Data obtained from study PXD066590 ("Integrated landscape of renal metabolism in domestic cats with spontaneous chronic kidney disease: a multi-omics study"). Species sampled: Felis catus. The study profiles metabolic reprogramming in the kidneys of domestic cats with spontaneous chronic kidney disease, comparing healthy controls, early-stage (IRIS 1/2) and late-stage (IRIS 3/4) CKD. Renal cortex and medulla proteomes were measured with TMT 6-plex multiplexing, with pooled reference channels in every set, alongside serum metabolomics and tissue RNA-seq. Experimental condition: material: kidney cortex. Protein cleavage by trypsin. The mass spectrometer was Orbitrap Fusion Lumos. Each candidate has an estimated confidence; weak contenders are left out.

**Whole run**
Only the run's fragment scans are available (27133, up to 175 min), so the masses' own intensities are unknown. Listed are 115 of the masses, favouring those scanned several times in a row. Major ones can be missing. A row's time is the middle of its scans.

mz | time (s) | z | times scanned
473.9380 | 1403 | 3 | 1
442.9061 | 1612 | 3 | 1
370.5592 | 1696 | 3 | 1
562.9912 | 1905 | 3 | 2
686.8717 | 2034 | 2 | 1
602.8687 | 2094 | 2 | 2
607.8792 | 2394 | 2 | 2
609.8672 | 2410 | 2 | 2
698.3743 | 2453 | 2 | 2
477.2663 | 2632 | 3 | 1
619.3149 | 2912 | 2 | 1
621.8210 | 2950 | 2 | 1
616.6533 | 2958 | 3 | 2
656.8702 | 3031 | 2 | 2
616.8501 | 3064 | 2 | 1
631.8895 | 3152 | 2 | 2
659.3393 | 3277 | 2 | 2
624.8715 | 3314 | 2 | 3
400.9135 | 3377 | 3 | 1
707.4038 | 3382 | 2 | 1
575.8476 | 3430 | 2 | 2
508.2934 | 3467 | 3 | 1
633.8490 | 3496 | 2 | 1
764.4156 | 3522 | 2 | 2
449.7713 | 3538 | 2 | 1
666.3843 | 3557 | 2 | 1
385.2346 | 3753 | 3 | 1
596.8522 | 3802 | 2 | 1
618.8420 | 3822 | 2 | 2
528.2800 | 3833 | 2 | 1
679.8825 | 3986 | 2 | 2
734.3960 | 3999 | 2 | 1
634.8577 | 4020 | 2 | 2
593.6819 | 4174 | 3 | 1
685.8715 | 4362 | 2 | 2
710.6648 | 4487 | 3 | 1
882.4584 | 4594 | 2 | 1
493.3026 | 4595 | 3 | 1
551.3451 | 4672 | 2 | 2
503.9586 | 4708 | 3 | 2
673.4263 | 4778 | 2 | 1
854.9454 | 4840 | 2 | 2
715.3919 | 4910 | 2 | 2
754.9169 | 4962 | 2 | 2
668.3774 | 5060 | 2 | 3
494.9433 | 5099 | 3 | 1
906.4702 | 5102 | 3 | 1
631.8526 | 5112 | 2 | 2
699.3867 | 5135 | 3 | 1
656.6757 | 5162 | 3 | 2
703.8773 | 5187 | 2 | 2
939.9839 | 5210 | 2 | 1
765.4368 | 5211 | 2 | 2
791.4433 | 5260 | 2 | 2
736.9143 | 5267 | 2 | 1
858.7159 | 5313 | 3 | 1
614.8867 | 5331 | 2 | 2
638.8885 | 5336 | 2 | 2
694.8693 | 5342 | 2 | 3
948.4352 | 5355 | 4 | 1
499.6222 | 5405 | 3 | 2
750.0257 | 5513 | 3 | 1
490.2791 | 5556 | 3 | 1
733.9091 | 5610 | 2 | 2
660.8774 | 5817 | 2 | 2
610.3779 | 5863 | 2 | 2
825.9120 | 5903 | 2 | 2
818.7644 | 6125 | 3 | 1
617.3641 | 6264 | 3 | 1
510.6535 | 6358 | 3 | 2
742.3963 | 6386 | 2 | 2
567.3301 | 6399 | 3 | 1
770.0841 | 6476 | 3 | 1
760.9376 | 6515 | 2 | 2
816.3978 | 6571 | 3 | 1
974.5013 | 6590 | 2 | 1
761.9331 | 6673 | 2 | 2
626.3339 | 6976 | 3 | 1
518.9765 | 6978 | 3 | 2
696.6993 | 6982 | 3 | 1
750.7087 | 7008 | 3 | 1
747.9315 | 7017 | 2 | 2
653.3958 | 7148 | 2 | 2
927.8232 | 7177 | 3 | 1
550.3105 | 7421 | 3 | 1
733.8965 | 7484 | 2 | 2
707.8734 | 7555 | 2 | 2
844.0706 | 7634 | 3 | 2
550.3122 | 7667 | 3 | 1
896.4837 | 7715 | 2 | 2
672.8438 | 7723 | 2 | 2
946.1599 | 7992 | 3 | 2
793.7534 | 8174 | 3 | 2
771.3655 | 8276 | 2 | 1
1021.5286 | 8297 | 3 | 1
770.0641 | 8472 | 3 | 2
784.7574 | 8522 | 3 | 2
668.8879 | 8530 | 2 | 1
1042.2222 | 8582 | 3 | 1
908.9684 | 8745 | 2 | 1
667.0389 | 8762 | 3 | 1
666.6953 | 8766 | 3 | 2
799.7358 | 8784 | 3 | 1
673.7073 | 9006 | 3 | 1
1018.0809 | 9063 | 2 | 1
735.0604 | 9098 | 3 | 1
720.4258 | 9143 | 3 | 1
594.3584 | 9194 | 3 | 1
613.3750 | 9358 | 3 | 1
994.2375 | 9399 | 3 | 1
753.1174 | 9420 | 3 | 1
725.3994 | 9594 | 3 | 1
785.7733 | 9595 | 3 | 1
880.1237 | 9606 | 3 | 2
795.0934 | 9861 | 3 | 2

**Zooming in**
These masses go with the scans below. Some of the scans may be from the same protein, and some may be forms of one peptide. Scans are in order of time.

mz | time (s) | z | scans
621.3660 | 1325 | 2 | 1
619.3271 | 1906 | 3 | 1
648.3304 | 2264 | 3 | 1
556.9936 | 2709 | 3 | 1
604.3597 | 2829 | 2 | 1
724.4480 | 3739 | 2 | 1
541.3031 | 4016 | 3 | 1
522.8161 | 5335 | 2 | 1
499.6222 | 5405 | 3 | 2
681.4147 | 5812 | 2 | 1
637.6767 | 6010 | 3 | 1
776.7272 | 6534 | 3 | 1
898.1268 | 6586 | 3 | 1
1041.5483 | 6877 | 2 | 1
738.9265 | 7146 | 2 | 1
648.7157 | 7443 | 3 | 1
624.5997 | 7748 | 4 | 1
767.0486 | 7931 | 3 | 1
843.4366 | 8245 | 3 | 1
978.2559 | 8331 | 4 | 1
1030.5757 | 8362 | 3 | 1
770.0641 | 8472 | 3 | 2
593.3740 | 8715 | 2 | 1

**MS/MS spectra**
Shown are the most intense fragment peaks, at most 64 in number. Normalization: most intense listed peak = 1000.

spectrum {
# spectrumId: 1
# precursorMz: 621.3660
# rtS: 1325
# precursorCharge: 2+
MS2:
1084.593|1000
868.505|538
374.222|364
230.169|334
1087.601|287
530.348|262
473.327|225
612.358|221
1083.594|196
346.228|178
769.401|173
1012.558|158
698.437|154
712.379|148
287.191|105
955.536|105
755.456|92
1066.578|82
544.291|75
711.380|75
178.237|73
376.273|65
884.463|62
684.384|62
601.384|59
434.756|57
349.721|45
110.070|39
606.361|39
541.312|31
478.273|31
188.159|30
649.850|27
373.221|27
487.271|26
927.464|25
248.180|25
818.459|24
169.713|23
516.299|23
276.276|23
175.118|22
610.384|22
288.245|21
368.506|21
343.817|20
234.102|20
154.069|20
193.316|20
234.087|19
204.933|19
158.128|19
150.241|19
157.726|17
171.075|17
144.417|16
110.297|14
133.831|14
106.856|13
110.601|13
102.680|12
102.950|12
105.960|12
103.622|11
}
Peaks accounted for: 376.27 -> y(1) | 473.33 -> y(2) | 601.38 -> y(4) | 698.44 -> y(5) | 349.72 -> y(5)(2+) | 755.46 -> y(6) | 955.54 -> y(8) | 478.27 -> y(8)(2+) | 287.19 -> b(1) | 487.27 -> b(3) | 544.29 -> b(4) | 769.40 -> b(7) | 516.30 -> a(4) | 612.36 -> precursor-H2O(2+) | 230.17 -> cleaved tag
Proposed peptide: [TMT6plex]-GAEGPGAPK[TMT6plex] (prob. 0.65) / [TMT6plex]-GAEPGGAPK[TMT6plex] (prob. 0.10)

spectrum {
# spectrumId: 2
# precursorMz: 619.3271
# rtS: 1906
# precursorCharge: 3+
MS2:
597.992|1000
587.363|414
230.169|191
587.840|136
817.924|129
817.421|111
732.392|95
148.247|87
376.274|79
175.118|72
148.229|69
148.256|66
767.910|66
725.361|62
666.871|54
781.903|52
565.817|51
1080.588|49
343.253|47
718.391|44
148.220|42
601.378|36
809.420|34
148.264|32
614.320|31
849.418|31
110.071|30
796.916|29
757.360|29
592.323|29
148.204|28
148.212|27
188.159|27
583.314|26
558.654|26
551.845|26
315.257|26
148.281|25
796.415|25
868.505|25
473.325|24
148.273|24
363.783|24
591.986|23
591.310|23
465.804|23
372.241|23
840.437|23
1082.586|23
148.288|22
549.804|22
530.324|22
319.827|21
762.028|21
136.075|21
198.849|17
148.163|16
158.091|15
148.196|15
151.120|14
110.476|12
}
Peaks accounted for: 175.12 -> y(1) | 757.36 -> y(11)(2+) | 343.25 -> b(1) | 465.80 -> b(4)(2+) | 530.32 -> b(5)(2+) | 587.84 -> b(6)(2+) | 666.87 -> b(8)(2+) | 732.39 -> b(9)(2+) | 767.91 -> b(10)(2+) | 158.09 -> y(1)-NH3 | 725.36 -> y(11)-CH4SO(2+) | 315.26 -> a(1) | 597.99 -> precursor-CH4SO(3+) | 230.17 -> cleaved tag
Proposed peptide: [TMT6plex]-LTEK[TMT6plex]EDTGMAM[Oxidation]R (prob. 0.85) / [TMT6plex]-LTEK[TMT6plex]EDTGM[Oxidation]AMR (prob. 0.10)

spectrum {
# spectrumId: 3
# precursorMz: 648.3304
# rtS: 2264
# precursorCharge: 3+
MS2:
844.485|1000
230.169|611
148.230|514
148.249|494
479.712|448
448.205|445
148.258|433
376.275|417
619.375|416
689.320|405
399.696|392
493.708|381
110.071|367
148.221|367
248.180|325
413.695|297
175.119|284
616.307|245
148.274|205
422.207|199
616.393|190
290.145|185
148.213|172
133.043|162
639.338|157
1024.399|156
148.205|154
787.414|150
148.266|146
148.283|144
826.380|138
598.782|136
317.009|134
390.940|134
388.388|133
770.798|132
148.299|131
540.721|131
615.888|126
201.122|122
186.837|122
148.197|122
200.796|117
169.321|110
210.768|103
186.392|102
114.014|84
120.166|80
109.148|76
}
Peaks accounted for: 376.28 -> y(1) | 619.38 -> y(3) | 844.49 -> y(5) | 689.32 -> b(4) | 826.38 -> b(5) | 413.70 -> b(5)(2+) | 493.71 -> b(6)(2+) | 598.78 -> b(8)(2+) | 110.07 -> imm H | 133.04 -> imm C(cam) | 230.17 -> cleaved tag
Proposed peptide: [TMT6plex]-C[Carbamidomethyl]ANNHC[Carbamidomethyl]IPQGWK[TMT6plex] (prob. 0.99)

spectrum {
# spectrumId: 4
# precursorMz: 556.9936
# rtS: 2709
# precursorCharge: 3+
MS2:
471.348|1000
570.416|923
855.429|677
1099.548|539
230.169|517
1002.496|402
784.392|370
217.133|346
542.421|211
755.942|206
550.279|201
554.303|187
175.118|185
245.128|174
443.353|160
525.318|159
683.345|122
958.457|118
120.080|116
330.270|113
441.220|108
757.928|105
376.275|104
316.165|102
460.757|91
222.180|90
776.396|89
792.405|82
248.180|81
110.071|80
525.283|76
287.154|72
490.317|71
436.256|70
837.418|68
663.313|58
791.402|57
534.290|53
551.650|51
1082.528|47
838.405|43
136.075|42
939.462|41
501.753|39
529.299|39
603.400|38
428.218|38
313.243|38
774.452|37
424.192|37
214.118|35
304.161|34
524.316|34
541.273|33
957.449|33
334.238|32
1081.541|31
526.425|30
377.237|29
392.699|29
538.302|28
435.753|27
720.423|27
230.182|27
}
Peaks accounted for: 175.12 -> y(1) | 304.16 -> y(2) | 441.22 -> y(3) | 554.30 -> y(4) | 683.35 -> y(5) | 784.39 -> y(6) | 392.70 -> y(6)(2+) | 855.43 -> y(7) | 428.22 -> y(7)(2+) | 1002.50 -> y(8) | 501.75 -> y(8)(2+) | 1099.55 -> y(9) | 550.28 -> y(9)(2+) | 471.35 -> b(2) | 570.42 -> b(3) | 334.24 -> b(4)(2+) | 424.19 -> y(3)-NH3 | 837.42 -> y(7)-H2O | 838.41 -> y(7)-NH3 | 1081.54 -> y(9)-H2O | 1082.53 -> y(9)-NH3 | 541.27 -> y(9)-H2O(2+) | 330.27 -> a(1) | 443.35 -> a(2) | 542.42 -> a(3) | 217.13 -> PF-CO internal | 245.13 -> PF internal | 316.17 -> PFA internal | 110.07 -> imm H | 120.08 -> imm F | 230.17 -> cleaved tag
Proposed peptide: K[TMT6plex]LVPFATELHER (prob. 0.95)

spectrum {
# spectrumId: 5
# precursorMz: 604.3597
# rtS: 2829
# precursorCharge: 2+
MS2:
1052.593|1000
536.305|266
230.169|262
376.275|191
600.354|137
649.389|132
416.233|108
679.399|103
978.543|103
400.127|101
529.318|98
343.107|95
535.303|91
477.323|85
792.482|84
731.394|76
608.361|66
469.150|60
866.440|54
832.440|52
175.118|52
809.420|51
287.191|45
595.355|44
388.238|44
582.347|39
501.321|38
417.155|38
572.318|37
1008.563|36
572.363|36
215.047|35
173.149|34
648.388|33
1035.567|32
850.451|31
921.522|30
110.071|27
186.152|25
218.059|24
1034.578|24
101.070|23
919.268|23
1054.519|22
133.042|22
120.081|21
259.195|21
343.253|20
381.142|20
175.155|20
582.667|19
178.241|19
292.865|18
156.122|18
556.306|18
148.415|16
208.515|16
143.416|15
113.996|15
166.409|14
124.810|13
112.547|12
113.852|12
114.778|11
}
Peaks accounted for: 376.28 -> y(1) | 477.32 -> y(2) | 608.36 -> y(3) | 679.40 -> y(4) | 792.48 -> y(5) | 921.52 -> y(6) | 287.19 -> b(1) | 416.23 -> b(2) | 529.32 -> b(3) | 600.35 -> b(4) | 731.39 -> b(5) | 832.44 -> b(6) | 582.35 -> b(4)-H2O | 259.20 -> a(1) | 388.24 -> a(2) | 501.32 -> a(3) | 572.36 -> a(4) | 595.36 -> precursor-H2O(2+) | 230.17 -> cleaved tag
Proposed peptide: [TMT6plex]-GELAMTK[TMT6plex] (prob. 0.99)

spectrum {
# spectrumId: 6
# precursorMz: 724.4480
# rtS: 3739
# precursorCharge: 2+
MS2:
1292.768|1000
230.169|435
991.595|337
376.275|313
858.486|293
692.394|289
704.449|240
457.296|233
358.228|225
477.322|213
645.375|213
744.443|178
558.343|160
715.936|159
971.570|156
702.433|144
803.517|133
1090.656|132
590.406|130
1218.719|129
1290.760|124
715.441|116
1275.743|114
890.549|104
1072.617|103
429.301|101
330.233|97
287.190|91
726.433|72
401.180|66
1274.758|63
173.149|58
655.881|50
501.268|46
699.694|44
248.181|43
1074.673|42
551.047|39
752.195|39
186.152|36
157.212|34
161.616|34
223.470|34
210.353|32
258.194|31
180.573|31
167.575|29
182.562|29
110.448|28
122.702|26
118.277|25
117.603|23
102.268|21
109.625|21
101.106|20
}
Peaks accounted for: 376.28 -> y(1) | 477.32 -> y(2) | 590.41 -> y(3) | 704.45 -> y(4) | 803.52 -> y(5) | 890.55 -> y(6) | 991.60 -> y(7) | 1090.66 -> y(8) | 287.19 -> b(1) | 358.23 -> b(2) | 457.30 -> b(3) | 558.34 -> b(4) | 645.38 -> b(5) | 744.44 -> b(6) | 858.49 -> b(7) | 971.57 -> b(8) | 1072.62 -> b(9) | 726.43 -> b(6)-H2O | 330.23 -> a(2) | 429.30 -> a(3) | 715.44 -> precursor-H2O(2+) | 715.94 -> precursor-NH3(2+) | 230.17 -> cleaved tag
Proposed peptide: [TMT6plex]-GAVTSVNLTK[TMT6plex] (prob. 0.99)

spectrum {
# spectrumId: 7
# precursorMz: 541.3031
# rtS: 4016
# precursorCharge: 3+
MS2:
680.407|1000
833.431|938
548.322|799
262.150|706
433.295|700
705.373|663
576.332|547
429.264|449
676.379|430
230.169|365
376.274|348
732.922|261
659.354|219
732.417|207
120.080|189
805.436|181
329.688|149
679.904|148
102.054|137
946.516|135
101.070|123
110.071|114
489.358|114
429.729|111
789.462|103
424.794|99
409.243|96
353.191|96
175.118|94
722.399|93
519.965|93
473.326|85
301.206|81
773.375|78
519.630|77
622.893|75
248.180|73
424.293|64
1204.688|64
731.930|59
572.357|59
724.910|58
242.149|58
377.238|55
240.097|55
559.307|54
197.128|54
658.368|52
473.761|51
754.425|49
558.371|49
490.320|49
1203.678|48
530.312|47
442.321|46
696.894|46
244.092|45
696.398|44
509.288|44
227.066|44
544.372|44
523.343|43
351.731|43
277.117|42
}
Peaks accounted for: 376.27 -> y(1) | 433.30 -> y(2) | 548.32 -> y(3) | 676.38 -> y(4) | 789.46 -> y(5) | 301.21 -> b(1) | 429.26 -> b(2) | 576.33 -> b(3) | 705.37 -> b(4) | 833.43 -> b(5) | 946.52 -> b(6) | 530.31 -> y(3)-H2O | 658.37 -> y(4)-H2O | 659.35 -> y(4)-NH3 | 329.69 -> y(4)-H2O(2+) | 559.31 -> b(3)-NH3 | 805.44 -> a(5) | 242.15 -> QL internal | 244.09 -> QD internal | 277.12 -> FE internal | 101.07 -> imm Q | 102.05 -> imm E | 120.08 -> imm F | 230.17 -> cleaved tag
Proposed peptide: [TMT6plex]-AQFEQLQDGK[TMT6plex] (prob. 0.99)

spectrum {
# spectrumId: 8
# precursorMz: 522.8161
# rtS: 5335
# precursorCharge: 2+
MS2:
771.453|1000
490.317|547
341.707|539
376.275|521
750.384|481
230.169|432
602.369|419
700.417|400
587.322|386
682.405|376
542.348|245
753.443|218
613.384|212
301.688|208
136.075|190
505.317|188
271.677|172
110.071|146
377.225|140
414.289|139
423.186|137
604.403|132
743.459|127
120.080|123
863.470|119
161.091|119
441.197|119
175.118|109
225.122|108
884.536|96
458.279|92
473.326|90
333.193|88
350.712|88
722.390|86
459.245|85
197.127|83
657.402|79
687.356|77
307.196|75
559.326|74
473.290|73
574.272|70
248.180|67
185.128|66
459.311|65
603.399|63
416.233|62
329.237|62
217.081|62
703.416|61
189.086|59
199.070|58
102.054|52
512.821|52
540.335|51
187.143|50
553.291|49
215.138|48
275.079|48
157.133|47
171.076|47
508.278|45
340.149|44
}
Peaks accounted for: 175.12 -> y(1) | 329.24 -> b(1) | 458.28 -> b(2) | 587.32 -> b(3) | 559.33 -> a(3) | 102.05 -> imm E | 230.17 -> cleaved tag
Proposed peptide: [TMT6plex]-VEELLGR (prob. 0.80)

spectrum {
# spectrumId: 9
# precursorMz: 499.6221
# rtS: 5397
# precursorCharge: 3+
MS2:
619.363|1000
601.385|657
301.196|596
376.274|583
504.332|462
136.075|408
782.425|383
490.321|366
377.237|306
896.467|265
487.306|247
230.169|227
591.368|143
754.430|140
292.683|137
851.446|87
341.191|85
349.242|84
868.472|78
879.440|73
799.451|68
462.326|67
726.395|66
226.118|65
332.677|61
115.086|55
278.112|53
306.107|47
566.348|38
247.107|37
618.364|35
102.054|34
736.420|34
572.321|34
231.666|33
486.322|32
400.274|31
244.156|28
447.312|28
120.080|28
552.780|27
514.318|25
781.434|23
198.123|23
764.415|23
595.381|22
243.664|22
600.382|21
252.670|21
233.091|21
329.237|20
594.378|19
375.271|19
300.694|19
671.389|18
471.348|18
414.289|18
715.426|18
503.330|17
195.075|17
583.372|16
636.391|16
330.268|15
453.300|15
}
Peaks accounted for: 376.27 -> y(1) | 504.33 -> y(2) | 252.67 -> y(2)(2+) | 601.39 -> y(3) | 301.20 -> y(3)(2+) | 715.43 -> y(4) | 377.24 -> b(1) | 490.32 -> b(2) | 619.36 -> b(3) | 782.43 -> b(4) | 896.47 -> b(5) | 486.32 -> y(2)-H2O | 487.31 -> y(2)-NH3 | 244.16 -> y(2)-NH3(2+) | 583.37 -> y(3)-H2O | 292.68 -> y(3)-NH3(2+) | 764.42 -> b(4)-H2O | 879.44 -> b(5)-NH3 | 349.24 -> a(1) | 462.33 -> a(2) | 591.37 -> a(3) | 754.43 -> a(4) | 868.47 -> a(5) | 198.12 -> PQ-CO internal | 226.12 -> PQ internal | 278.11 -> YN internal | 102.05 -> imm E | 120.08 -> imm F | 136.08 -> imm Y | 230.17 -> cleaved tag
Proposed peptide: [TMT6plex]-FIEYNPQK[TMT6plex] (prob. 0.99)

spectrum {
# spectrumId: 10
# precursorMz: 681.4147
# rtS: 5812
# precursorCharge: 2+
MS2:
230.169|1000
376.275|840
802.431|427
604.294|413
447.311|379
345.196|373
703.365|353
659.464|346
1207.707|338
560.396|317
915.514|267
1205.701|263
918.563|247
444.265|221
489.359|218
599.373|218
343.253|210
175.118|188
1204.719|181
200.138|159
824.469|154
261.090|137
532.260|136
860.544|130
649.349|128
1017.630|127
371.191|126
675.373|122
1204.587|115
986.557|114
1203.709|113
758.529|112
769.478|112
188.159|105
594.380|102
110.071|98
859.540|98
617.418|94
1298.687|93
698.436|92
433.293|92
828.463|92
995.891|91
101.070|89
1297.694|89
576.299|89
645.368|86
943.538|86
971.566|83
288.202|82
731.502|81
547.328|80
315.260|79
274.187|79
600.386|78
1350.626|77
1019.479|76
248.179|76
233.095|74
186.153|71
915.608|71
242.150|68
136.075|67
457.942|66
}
Peaks accounted for: 376.28 -> y(1) | 447.31 -> y(2) | 560.40 -> y(3) | 659.46 -> y(4) | 758.53 -> y(5) | 918.56 -> y(6) | 1017.63 -> y(7) | 345.20 -> b(1) | 444.27 -> b(2) | 604.29 -> b(3) | 703.37 -> b(4) | 802.43 -> b(5) | 915.51 -> b(6) | 986.56 -> b(7) | 576.30 -> a(3) | 675.37 -> a(4) | 230.17 -> cleaved tag
Proposed peptide: [TMT6plex]-DVC[Carbamidomethyl]VVLAK[TMT6plex] (prob. 0.99)

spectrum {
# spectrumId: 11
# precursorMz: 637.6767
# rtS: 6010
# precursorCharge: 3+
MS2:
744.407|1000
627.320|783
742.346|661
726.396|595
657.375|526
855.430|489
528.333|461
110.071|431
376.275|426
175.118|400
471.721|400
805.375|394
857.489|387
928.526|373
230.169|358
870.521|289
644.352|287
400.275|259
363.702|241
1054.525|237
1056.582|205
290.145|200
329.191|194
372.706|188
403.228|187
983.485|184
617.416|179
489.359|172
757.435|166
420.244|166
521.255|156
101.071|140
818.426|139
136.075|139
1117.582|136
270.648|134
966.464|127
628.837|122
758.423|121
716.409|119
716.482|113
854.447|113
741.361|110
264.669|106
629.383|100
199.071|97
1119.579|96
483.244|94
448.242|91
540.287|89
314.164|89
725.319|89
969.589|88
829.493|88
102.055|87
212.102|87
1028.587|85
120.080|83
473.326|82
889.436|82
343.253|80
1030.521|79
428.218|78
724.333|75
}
Peaks accounted for: 175.12 -> y(1) | 290.15 -> y(2) | 403.23 -> y(3) | 540.29 -> y(4) | 270.65 -> y(4)(2+) | 627.32 -> y(5) | 314.16 -> y(5)(2+) | 742.35 -> y(6) | 855.43 -> y(7) | 428.22 -> y(7)(2+) | 983.49 -> y(8) | 1054.53 -> y(9) | 400.28 -> b(2) | 528.33 -> b(3) | 657.38 -> b(4) | 744.41 -> b(5) | 857.49 -> b(6) | 928.53 -> b(7) | 1056.58 -> b(8) | 724.33 -> y(6)-H2O | 725.32 -> y(6)-NH3 | 966.46 -> y(8)-NH3 | 483.24 -> y(8)-H2O(2+) | 726.40 -> b(5)-H2O | 629.38 -> a(4) | 716.41 -> a(5) | 829.49 -> a(6) | 1028.59 -> a(8) | 101.07 -> imm Q | 102.06 -> imm E | 110.07 -> imm H | 230.17 -> cleaved tag
Proposed peptide: [TMT6plex]-GLQESLAQLN[Deamidated]SHLDR (prob. 0.90)

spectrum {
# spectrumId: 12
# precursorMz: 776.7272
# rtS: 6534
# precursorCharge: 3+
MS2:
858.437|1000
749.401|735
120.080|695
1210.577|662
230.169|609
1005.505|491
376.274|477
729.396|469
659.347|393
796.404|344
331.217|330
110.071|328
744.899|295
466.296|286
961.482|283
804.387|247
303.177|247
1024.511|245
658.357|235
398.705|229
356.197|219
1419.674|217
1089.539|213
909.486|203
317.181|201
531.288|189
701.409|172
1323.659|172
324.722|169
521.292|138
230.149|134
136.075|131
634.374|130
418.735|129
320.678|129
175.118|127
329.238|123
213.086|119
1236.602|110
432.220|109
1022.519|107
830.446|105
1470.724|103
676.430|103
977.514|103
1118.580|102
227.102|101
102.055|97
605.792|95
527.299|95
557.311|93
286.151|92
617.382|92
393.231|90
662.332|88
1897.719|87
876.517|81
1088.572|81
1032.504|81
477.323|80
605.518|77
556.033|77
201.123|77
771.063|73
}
Peaks accounted for: 175.12 -> y(1) | 303.18 -> y(2) | 432.22 -> y(3) | 531.29 -> y(4) | 659.35 -> y(5) | 796.40 -> y(6) | 398.71 -> y(6)(2+) | 909.49 -> y(7) | 1024.51 -> y(8) | 1210.58 -> y(10) | 605.79 -> y(10)(2+) | 1323.66 -> y(11) | 662.33 -> y(11)(2+) | 1470.72 -> y(12) | 331.22 -> b(1) | 557.31 -> b(3) | 658.36 -> b(4) | 729.40 -> b(5) | 858.44 -> b(6) | 1005.51 -> b(7) | 1118.58 -> b(8) | 1419.67 -> b(11) | 286.15 -> y(2)-NH3 | 701.41 -> a(5) | 830.45 -> a(6) | 977.51 -> a(7) | 227.10 -> PE internal | 102.06 -> imm E | 110.07 -> imm H | 120.08 -> imm F | 230.17 -> cleaved tag
Proposed peptide: [TMT6plex]-TPETAEFLGEDLHQVEQR (prob. 0.99)

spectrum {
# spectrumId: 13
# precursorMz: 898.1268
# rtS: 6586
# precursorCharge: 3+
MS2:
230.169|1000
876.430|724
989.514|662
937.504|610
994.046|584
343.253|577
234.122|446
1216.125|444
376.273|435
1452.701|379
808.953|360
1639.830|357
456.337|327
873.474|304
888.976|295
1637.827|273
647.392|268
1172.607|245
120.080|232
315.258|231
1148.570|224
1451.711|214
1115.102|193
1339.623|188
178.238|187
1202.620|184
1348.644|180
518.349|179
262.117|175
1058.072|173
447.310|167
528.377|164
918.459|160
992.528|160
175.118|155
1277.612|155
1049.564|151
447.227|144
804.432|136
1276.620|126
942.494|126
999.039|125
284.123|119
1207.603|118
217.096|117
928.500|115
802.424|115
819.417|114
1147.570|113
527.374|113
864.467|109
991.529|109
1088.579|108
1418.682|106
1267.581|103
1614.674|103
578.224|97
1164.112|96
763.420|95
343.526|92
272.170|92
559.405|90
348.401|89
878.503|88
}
Peaks accounted for: 175.12 -> y(1) | 447.23 -> y(4) | 819.42 -> y(7) | 876.43 -> y(8) | 989.51 -> y(9) | 1088.58 -> y(10) | 1202.62 -> y(11) | 808.95 -> y(13)(2+) | 873.47 -> y(14)(2+) | 1115.10 -> y(18)(2+) | 1172.61 -> y(19)(2+) | 1216.13 -> y(20)(2+) | 262.12 -> b(2) | 578.22 -> b(5) | 864.47 -> y(14)-H2O(2+) | 1164.11 -> y(19)-NH3(2+) | 1207.60 -> y(20)-NH3(2+) | 234.12 -> a(2) | 120.08 -> imm F | 230.17 -> cleaved tag
Proposed peptide: NFSDNQLQEGK[TMT6plex]NVIGLQMGTNR (prob. 0.99)

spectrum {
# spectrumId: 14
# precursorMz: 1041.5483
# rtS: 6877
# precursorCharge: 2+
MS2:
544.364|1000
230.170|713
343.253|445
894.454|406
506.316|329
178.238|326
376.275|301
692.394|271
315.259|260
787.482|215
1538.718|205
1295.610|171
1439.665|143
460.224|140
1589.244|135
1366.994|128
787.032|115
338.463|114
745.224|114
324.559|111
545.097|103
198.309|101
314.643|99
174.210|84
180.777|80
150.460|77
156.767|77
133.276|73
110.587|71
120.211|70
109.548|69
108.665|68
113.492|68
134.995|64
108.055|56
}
Peaks accounted for: 376.28 -> y(1) | 544.36 -> y(3) | 787.48 -> y(6) | 343.25 -> b(1) | 506.32 -> b(2) | 692.39 -> b(3) | 894.45 -> b(5) | 1295.61 -> b(9) | 1439.67 -> b(11) | 1538.72 -> b(12) | 315.26 -> a(1) | 230.17 -> cleaved tag
Proposed peptide: [TMT6plex]-LYWSDQGTDSGVPAK[TMT6plex] (prob. 0.99)

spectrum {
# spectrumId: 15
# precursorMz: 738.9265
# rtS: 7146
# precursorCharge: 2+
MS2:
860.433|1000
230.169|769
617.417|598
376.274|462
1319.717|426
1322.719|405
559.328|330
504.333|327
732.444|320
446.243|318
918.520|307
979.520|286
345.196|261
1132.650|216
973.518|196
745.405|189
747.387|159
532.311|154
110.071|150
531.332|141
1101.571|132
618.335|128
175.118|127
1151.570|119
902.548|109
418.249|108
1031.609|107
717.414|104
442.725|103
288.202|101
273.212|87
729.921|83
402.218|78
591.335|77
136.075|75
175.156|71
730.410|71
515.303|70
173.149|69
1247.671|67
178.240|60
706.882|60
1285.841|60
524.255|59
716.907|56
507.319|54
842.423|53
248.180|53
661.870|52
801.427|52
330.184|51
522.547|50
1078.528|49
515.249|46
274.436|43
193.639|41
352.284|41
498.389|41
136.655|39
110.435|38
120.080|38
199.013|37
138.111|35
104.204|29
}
Peaks accounted for: 376.27 -> y(1) | 504.33 -> y(2) | 617.42 -> y(3) | 732.44 -> y(4) | 918.52 -> y(5) | 1031.61 -> y(6) | 1132.65 -> y(7) | 345.20 -> b(1) | 446.24 -> b(2) | 559.33 -> b(3) | 745.41 -> b(4) | 860.43 -> b(5) | 973.52 -> b(6) | 1101.57 -> b(7) | 842.42 -> b(5)-H2O | 418.25 -> a(2) | 531.33 -> a(3) | 717.41 -> a(4) | 729.92 -> precursor-H2O(2+) | 730.41 -> precursor-NH3(2+) | 230.17 -> cleaved tag
Proposed peptide: [TMT6plex]-DTLWDIQK[TMT6plex] (prob. 0.99)

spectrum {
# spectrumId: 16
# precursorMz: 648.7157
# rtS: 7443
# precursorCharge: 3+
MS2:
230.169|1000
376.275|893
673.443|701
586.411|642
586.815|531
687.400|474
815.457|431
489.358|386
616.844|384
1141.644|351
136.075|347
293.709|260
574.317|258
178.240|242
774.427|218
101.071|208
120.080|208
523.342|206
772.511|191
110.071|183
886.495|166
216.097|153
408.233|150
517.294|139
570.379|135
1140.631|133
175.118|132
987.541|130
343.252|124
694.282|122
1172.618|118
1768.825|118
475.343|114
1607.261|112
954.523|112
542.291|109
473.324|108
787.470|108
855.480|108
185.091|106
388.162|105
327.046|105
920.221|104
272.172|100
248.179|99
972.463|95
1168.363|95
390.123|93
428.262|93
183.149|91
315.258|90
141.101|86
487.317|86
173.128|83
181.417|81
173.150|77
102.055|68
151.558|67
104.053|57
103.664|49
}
Peaks accounted for: 376.28 -> y(1) | 489.36 -> y(2) | 586.41 -> y(3) | 293.71 -> y(3)(2+) | 673.44 -> y(4) | 772.51 -> y(5) | 517.29 -> b(2) | 574.32 -> b(3) | 687.40 -> b(4) | 815.46 -> b(5) | 886.50 -> b(6) | 987.54 -> b(7) | 1172.62 -> b(9) | 787.47 -> a(5) | 101.07 -> imm Q | 230.17 -> cleaved tag
Proposed peptide: [TMT6plex]-TWGLQATNAVSPLK[TMT6plex] (prob. 0.99)

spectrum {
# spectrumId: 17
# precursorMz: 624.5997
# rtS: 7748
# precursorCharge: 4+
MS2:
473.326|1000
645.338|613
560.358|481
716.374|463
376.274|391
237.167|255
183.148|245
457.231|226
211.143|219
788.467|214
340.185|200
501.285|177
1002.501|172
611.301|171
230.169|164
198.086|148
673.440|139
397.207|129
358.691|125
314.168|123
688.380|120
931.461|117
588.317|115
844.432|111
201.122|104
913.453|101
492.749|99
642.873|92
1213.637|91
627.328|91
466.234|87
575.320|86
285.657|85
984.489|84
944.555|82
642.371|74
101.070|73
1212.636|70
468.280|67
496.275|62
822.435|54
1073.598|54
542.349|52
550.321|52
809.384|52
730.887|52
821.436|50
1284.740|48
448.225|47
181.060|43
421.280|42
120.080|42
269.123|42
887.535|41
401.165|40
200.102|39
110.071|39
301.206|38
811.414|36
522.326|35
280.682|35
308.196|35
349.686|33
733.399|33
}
Peaks accounted for: 376.27 -> y(1) | 473.33 -> y(2) | 237.17 -> y(2)(2+) | 560.36 -> y(3) | 280.68 -> y(3)(2+) | 673.44 -> y(4) | 788.47 -> y(5) | 887.54 -> y(6) | 944.56 -> y(7) | 1073.60 -> y(8) | 642.37 -> y(10)(2+) | 301.21 -> b(1) | 501.29 -> b(3) | 588.32 -> b(4) | 645.34 -> b(5) | 716.37 -> b(6) | 844.43 -> b(7) | 931.46 -> b(8) | 1002.50 -> b(9) | 1212.64 -> b(11) | 542.35 -> y(3)-H2O | 627.33 -> b(5)-H2O | 913.45 -> b(8)-H2O | 984.49 -> b(9)-H2O | 688.38 -> a(6) | 183.15 -> PL-CO internal | 200.10 -> AQ internal | 201.12 -> IS internal | 211.14 -> PL internal | 308.20 -> PLP internal | 340.19 -> PLE internal | 397.21 -> PLEG internal | 401.17 -> EGVD internal | 421.28 -> PLPL internal | 496.28 -> PLEGV internal | 550.32 -> PLPLE internal | 611.30 -> PLEGVD internal | 101.07 -> imm Q | 230.17 -> cleaved tag | 642.87 -> y(10)(2+) 13C | 1213.64 -> b(11) 13C
Proposed peptide: [TMT6plex]-AAESGAQSAPLPLEGVDISPK[TMT6plex] (prob. 0.99)

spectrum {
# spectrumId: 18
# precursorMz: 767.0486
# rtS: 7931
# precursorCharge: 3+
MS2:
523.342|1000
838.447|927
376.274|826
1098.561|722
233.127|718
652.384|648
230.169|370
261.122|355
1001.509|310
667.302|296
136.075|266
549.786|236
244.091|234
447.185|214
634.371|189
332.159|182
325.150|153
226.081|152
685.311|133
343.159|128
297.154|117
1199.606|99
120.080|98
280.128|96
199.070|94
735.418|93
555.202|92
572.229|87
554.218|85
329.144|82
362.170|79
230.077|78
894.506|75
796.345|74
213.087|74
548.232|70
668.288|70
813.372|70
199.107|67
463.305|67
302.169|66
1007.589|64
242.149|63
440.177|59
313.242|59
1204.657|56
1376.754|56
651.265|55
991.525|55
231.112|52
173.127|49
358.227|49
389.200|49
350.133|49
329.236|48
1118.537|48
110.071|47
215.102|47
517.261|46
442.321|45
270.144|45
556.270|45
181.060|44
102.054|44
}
Peaks accounted for: 376.27 -> y(1) | 523.34 -> y(2) | 652.38 -> y(3) | 838.45 -> y(5) | 1001.51 -> y(6) | 1098.56 -> y(7) | 549.79 -> y(7)(2+) | 1199.61 -> y(8) | 244.09 -> b(2) | 343.16 -> b(3) | 572.23 -> b(5) | 685.31 -> b(6) | 813.37 -> b(7) | 634.37 -> y(3)-H2O | 226.08 -> b(2)-H2O | 325.15 -> b(3)-H2O | 440.18 -> b(4)-H2O | 554.22 -> b(5)-H2O | 555.20 -> b(5)-NH3 | 667.30 -> b(6)-H2O | 668.29 -> b(6)-NH3 | 796.35 -> b(7)-NH3 | 102.05 -> a(1) | 199.11 -> TP internal | 215.10 -> VD internal | 230.08 -> DN internal | 233.13 -> PY-CO internal | 242.15 -> LQ internal | 261.12 -> PY internal | 302.17 -> SLT internal | 329.14 -> NVD internal | 332.16 -> PYA internal | 350.13 -> YAD internal | 362.17 -> TPY internal | 389.20 -> SSLT internal | 447.19 -> PYAD internal | 120.08 -> imm F | 136.08 -> imm Y | 230.17 -> cleaved tag
Proposed peptide: ENVDNLQSSLTPYADEFK[TMT6plex] (prob. 0.99)

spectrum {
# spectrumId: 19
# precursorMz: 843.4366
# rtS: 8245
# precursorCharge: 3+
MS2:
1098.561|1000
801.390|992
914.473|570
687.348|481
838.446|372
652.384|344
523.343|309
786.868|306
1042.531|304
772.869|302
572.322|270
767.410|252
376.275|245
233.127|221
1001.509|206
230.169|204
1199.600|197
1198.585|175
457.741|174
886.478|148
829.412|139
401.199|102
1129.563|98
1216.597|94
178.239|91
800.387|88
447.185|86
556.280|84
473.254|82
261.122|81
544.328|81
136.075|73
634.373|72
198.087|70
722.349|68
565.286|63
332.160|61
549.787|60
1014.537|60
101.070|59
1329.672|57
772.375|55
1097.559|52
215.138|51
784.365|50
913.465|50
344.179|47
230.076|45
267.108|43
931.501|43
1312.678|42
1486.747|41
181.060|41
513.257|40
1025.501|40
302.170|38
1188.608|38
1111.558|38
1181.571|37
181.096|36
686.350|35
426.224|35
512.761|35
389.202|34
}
Compared with scan 18, this peptide measures about 229.16 Da heavier. Recurring here: that scan's y(1), y(2), y(3), y(5), y(6), y(7), y(7)(2+) and y(8). Moved by the same mass: scan 18's b(2) to 473.25, b(3) to 572.32, b(5) to 801.39, b(6) to 914.47, b(7) to 1042.53.
Peaks accounted for: 376.28 -> y(1) | 523.34 -> y(2) | 652.38 -> y(3) | 767.41 -> y(4) | 838.45 -> y(5) | 1001.51 -> y(6) | 1098.56 -> y(7) | 549.79 -> y(7)(2+) | 1199.60 -> y(8) | 1486.75 -> y(11) | 473.25 -> b(2) | 572.32 -> b(3) | 687.35 -> b(4) | 801.39 -> b(5) | 914.47 -> b(6) | 1042.53 -> b(7) | 1129.56 -> b(8) | 1216.60 -> b(9) | 1329.67 -> b(10) | 634.37 -> y(3)-H2O | 784.37 -> b(5)-NH3 | 1025.50 -> b(7)-NH3 | 1111.56 -> b(8)-H2O | 1198.59 -> b(9)-H2O | 544.33 -> a(3) | 886.48 -> a(6) | 1014.54 -> a(7) | 1188.61 -> a(9) | 215.14 -> LT internal | 230.08 -> DN internal | 233.13 -> PY-CO internal | 261.12 -> PY internal | 302.17 -> SLT internal | 332.16 -> PYA internal | 389.20 -> SSLT internal | 447.19 -> PYAD internal | 101.07 -> imm Q | 136.08 -> imm Y | 230.17 -> cleaved tag
Proposed peptide: [TMT6plex]-ENVDNLQSSLTPYADEFK[TMT6plex] (prob. 0.99)

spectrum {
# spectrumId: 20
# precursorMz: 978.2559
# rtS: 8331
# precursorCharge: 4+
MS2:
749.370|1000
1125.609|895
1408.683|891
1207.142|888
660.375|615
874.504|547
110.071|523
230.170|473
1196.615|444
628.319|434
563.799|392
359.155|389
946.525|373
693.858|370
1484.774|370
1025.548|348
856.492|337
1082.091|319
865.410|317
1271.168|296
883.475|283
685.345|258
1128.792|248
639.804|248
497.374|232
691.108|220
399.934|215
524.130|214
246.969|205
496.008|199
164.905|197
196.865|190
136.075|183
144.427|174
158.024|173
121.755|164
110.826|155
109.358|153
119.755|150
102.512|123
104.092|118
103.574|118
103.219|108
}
Peaks accounted for: 1196.62 -> y(10) | 1408.68 -> y(12) | 883.48 -> y(13)(2+) | 1025.55 -> y(16)(2+) | 1082.09 -> y(17)(2+) | 1125.61 -> y(18)(2+) | 1207.14 -> y(19)(2+) | 1271.17 -> y(20)(2+) | 660.38 -> b(4) | 874.50 -> b(6) | 563.80 -> b(8)(2+) | 628.32 -> b(9)(2+) | 685.35 -> b(10)(2+) | 749.37 -> b(11)(2+) | 856.49 -> b(6)-H2O | 865.41 -> b(13)-H2O(2+) | 110.07 -> imm H | 136.08 -> imm Y | 230.17 -> cleaved tag
Proposed peptide: [TMT6plex]-TTIDLTHDENQYSIGNLK[TMT6plex]PDTEYEVSLISR (prob. 0.90)

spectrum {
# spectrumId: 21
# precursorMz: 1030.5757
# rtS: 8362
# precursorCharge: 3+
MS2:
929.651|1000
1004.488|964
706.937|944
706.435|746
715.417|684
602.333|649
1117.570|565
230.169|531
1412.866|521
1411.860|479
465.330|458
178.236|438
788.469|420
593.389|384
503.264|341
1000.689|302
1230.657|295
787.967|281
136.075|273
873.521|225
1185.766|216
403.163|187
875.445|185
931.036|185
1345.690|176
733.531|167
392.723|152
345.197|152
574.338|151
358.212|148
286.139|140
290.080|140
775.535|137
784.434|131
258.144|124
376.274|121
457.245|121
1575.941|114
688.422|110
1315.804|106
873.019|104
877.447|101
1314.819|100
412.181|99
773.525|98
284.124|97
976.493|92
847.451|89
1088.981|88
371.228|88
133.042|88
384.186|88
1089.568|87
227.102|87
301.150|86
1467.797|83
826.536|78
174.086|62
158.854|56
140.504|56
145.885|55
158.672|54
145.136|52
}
Peaks accounted for: 376.27 -> y(1) | 733.53 -> y(2) | 929.65 -> y(4) | 465.33 -> y(4)(2+) | 1000.69 -> y(5) | 1185.77 -> y(7) | 593.39 -> y(7)(2+) | 1314.82 -> y(8) | 1411.86 -> y(9) | 706.44 -> y(9)(2+) | 787.97 -> y(10)(2+) | 873.02 -> y(12)(2+) | 345.20 -> b(1) | 503.26 -> b(3) | 602.33 -> b(4) | 715.42 -> b(5) | 875.45 -> b(6) | 1004.49 -> b(7) | 1117.57 -> b(8) | 1230.66 -> b(9) | 1345.69 -> b(10) | 574.34 -> a(4) | 847.45 -> a(6) | 976.49 -> a(7) | 1089.57 -> a(8) | 227.10 -> PE internal | 258.14 -> GTV internal | 284.12 -> PEG internal | 286.14 -> IN[Deamidated]G internal | 290.08 -> C[Carbamidomethyl]E internal | 371.23 -> GTVL internal | 403.16 -> LC[Carbamidomethyl]E internal | 412.18 -> PEGQ internal | 133.04 -> imm C(cam) | 136.08 -> imm Y | 230.17 -> cleaved tag | 706.94 -> y(9)(2+) 13C | 788.47 -> y(10)(2+) 13C | 1315.80 -> y(8) 13C | 1412.87 -> y(9) 13C
Proposed peptide: [TMT6plex]-DGTVLC[Carbamidomethyl]ELIN[Deamidated]GLYPEGQAPVK[TMT6plex]K[TMT6plex] (prob. 0.99)

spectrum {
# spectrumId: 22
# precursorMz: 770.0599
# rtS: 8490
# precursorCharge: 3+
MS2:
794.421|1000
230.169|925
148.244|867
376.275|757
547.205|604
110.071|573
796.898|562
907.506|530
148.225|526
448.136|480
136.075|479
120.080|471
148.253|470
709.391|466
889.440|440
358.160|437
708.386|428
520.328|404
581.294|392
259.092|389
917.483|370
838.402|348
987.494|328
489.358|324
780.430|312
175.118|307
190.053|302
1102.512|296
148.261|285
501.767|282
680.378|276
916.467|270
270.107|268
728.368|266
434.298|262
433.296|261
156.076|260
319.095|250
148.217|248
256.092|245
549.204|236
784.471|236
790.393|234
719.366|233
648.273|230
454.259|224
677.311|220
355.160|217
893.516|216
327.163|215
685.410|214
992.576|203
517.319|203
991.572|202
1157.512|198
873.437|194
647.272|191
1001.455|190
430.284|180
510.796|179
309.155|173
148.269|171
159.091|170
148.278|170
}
Peaks accounted for: 175.12 -> y(1) | 838.40 -> y(7) | 1102.51 -> y(9) | 430.28 -> b(2) | 517.32 -> b(3) | 680.38 -> b(4) | 794.42 -> b(5) | 907.51 -> b(6) | 120.08 -> imm F | 136.08 -> imm Y | 230.17 -> cleaved tag
Proposed peptide: [TMT6plex]-TVSYNLLADTYAQTEFSR (prob. 0.99)

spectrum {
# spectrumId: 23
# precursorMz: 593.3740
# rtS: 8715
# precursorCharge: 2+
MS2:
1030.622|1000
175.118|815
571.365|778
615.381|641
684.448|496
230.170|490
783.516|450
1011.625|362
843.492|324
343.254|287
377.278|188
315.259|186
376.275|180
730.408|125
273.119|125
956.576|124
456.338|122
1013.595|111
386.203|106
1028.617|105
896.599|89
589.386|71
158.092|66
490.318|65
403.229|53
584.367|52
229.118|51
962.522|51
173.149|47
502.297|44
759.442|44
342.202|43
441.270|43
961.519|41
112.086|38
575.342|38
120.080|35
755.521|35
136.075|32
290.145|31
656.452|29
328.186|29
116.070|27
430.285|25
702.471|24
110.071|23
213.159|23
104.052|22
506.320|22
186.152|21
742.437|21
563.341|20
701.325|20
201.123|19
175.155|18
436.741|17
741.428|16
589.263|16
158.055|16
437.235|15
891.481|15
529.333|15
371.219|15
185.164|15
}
Peaks accounted for: 175.12 -> y(1) | 290.15 -> y(2) | 403.23 -> y(3) | 502.30 -> y(4) | 615.38 -> y(5) | 730.41 -> y(6) | 843.49 -> y(7) | 343.25 -> b(1) | 456.34 -> b(2) | 571.37 -> b(3) | 684.45 -> b(4) | 783.52 -> b(5) | 896.60 -> b(6) | 1011.63 -> b(7) | 158.09 -> y(1)-NH3 | 273.12 -> y(2)-NH3 | 386.20 -> y(3)-NH3 | 315.26 -> a(1) | 656.45 -> a(4) | 755.52 -> a(5) | 584.37 -> precursor-H2O(2+) | 185.16 -> LV-CO internal | 201.12 -> ID-CO internal | 213.16 -> LV internal | 229.12 -> ID internal | 328.19 -> DLV internal | 342.20 -> IDL internal | 441.27 -> IDLV internal | 112.09 -> imm R-NH3 | 230.17 -> cleaved tag
Proposed peptide: [TMT6plex]-IIDLVLDR (prob. 0.99)

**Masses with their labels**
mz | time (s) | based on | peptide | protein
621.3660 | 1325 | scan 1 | [TMT6plex]-GAEGPGAPK[TMT6plex] (uncertain) | -
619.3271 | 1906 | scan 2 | [TMT6plex]-LTEK[TMT6plex]EDTGMAM[Oxidation]R (site uncertain) | TGM2
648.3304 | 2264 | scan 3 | [TMT6plex]-C[Carbamidomethyl]ANNHC[Carbamidomethyl]IPQGWK[TMT6plex] | LRP2
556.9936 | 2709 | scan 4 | K[TMT6plex]LVPFATELHER | APOA4
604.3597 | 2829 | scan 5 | [TMT6plex]-GELAMTK[TMT6plex] | HADHA
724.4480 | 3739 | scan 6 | [TMT6plex]-GAVTSVNLTK[TMT6plex] | GFUS
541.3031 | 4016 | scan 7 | [TMT6plex]-AQFEQLQDGK[TMT6plex] | PYGM
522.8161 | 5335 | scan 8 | [TMT6plex]-VEELLGR (uncertain) | -
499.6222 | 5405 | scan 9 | [TMT6plex]-FIEYNPQK[TMT6plex] | Sulfotransferase (A0ABI7XJ22)
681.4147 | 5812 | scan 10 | [TMT6plex]-DVC[Carbamidomethyl]VVLAK[TMT6plex] | Charged multivesicular body protein 3 (A0ABI7VYF7)
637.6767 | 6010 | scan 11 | [TMT6plex]-GLQESLAQLN[Deamidated]SHLDR | APOA4
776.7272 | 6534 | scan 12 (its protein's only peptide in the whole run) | [TMT6plex]-TPETAEFLGEDLHQVEQR | SH3BP1 (rests on one peptide)
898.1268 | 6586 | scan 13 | NFSDNQLQEGK[TMT6plex]NVIGLQMGTNR | TAGLN2
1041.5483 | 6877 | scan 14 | [TMT6plex]-LYWSDQGTDSGVPAK[TMT6plex] | LRP2
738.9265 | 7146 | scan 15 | [TMT6plex]-DTLWDIQK[TMT6plex] | LDHB
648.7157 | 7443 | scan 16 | [TMT6plex]-TWGLQATNAVSPLK[TMT6plex] | COQ6
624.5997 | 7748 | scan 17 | [TMT6plex]-AAESGAQSAPLPLEGVDISPK[TMT6plex] | FKBP4
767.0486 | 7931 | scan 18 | ENVDNLQSSLTPYADEFK[TMT6plex] | APOA4
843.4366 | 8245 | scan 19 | [TMT6plex]-ENVDNLQSSLTPYADEFK[TMT6plex] | APOA4
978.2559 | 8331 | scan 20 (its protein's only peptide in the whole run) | [TMT6plex]-TTIDLTHDENQYSIGNLK[TMT6plex]PDTEYEVSLISR | TNC (rests on one peptide)
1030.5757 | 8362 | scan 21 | [TMT6plex]-DGTVLC[Carbamidomethyl]ELIN[Deamidated]GLYPEGQAPVK[TMT6plex]K[TMT6plex] | TAGLN2
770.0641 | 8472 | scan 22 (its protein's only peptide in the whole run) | [TMT6plex]-TVSYNLLADTYAQTEFSR | PDE12 (rests on one peptide)
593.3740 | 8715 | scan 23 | [TMT6plex]-IIDLVLDR | Tubulin alpha 1c (A0ABI7ZID2)

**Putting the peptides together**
- Scans 3 and 14: 2 peptides of EGF-like domain-containing protein (LRP2, A0ABI8A380). These scans cover residues 1888-1902 and 3642-3653 of its 4651 residues.
- Scans 4, 11, 18 and 19: 3 peptides of Apolipoprotein A-IV (APOA4, M3W955). These scans cover residues 79-90, 170-187 and 284-298 of its 382 residues.
- Scans 13 and 21: 2 peptides of Transgelin (TAGLN2, A0ABI7XMM5). These scans cover residues 126-147 and 229-250 of its 267 residues.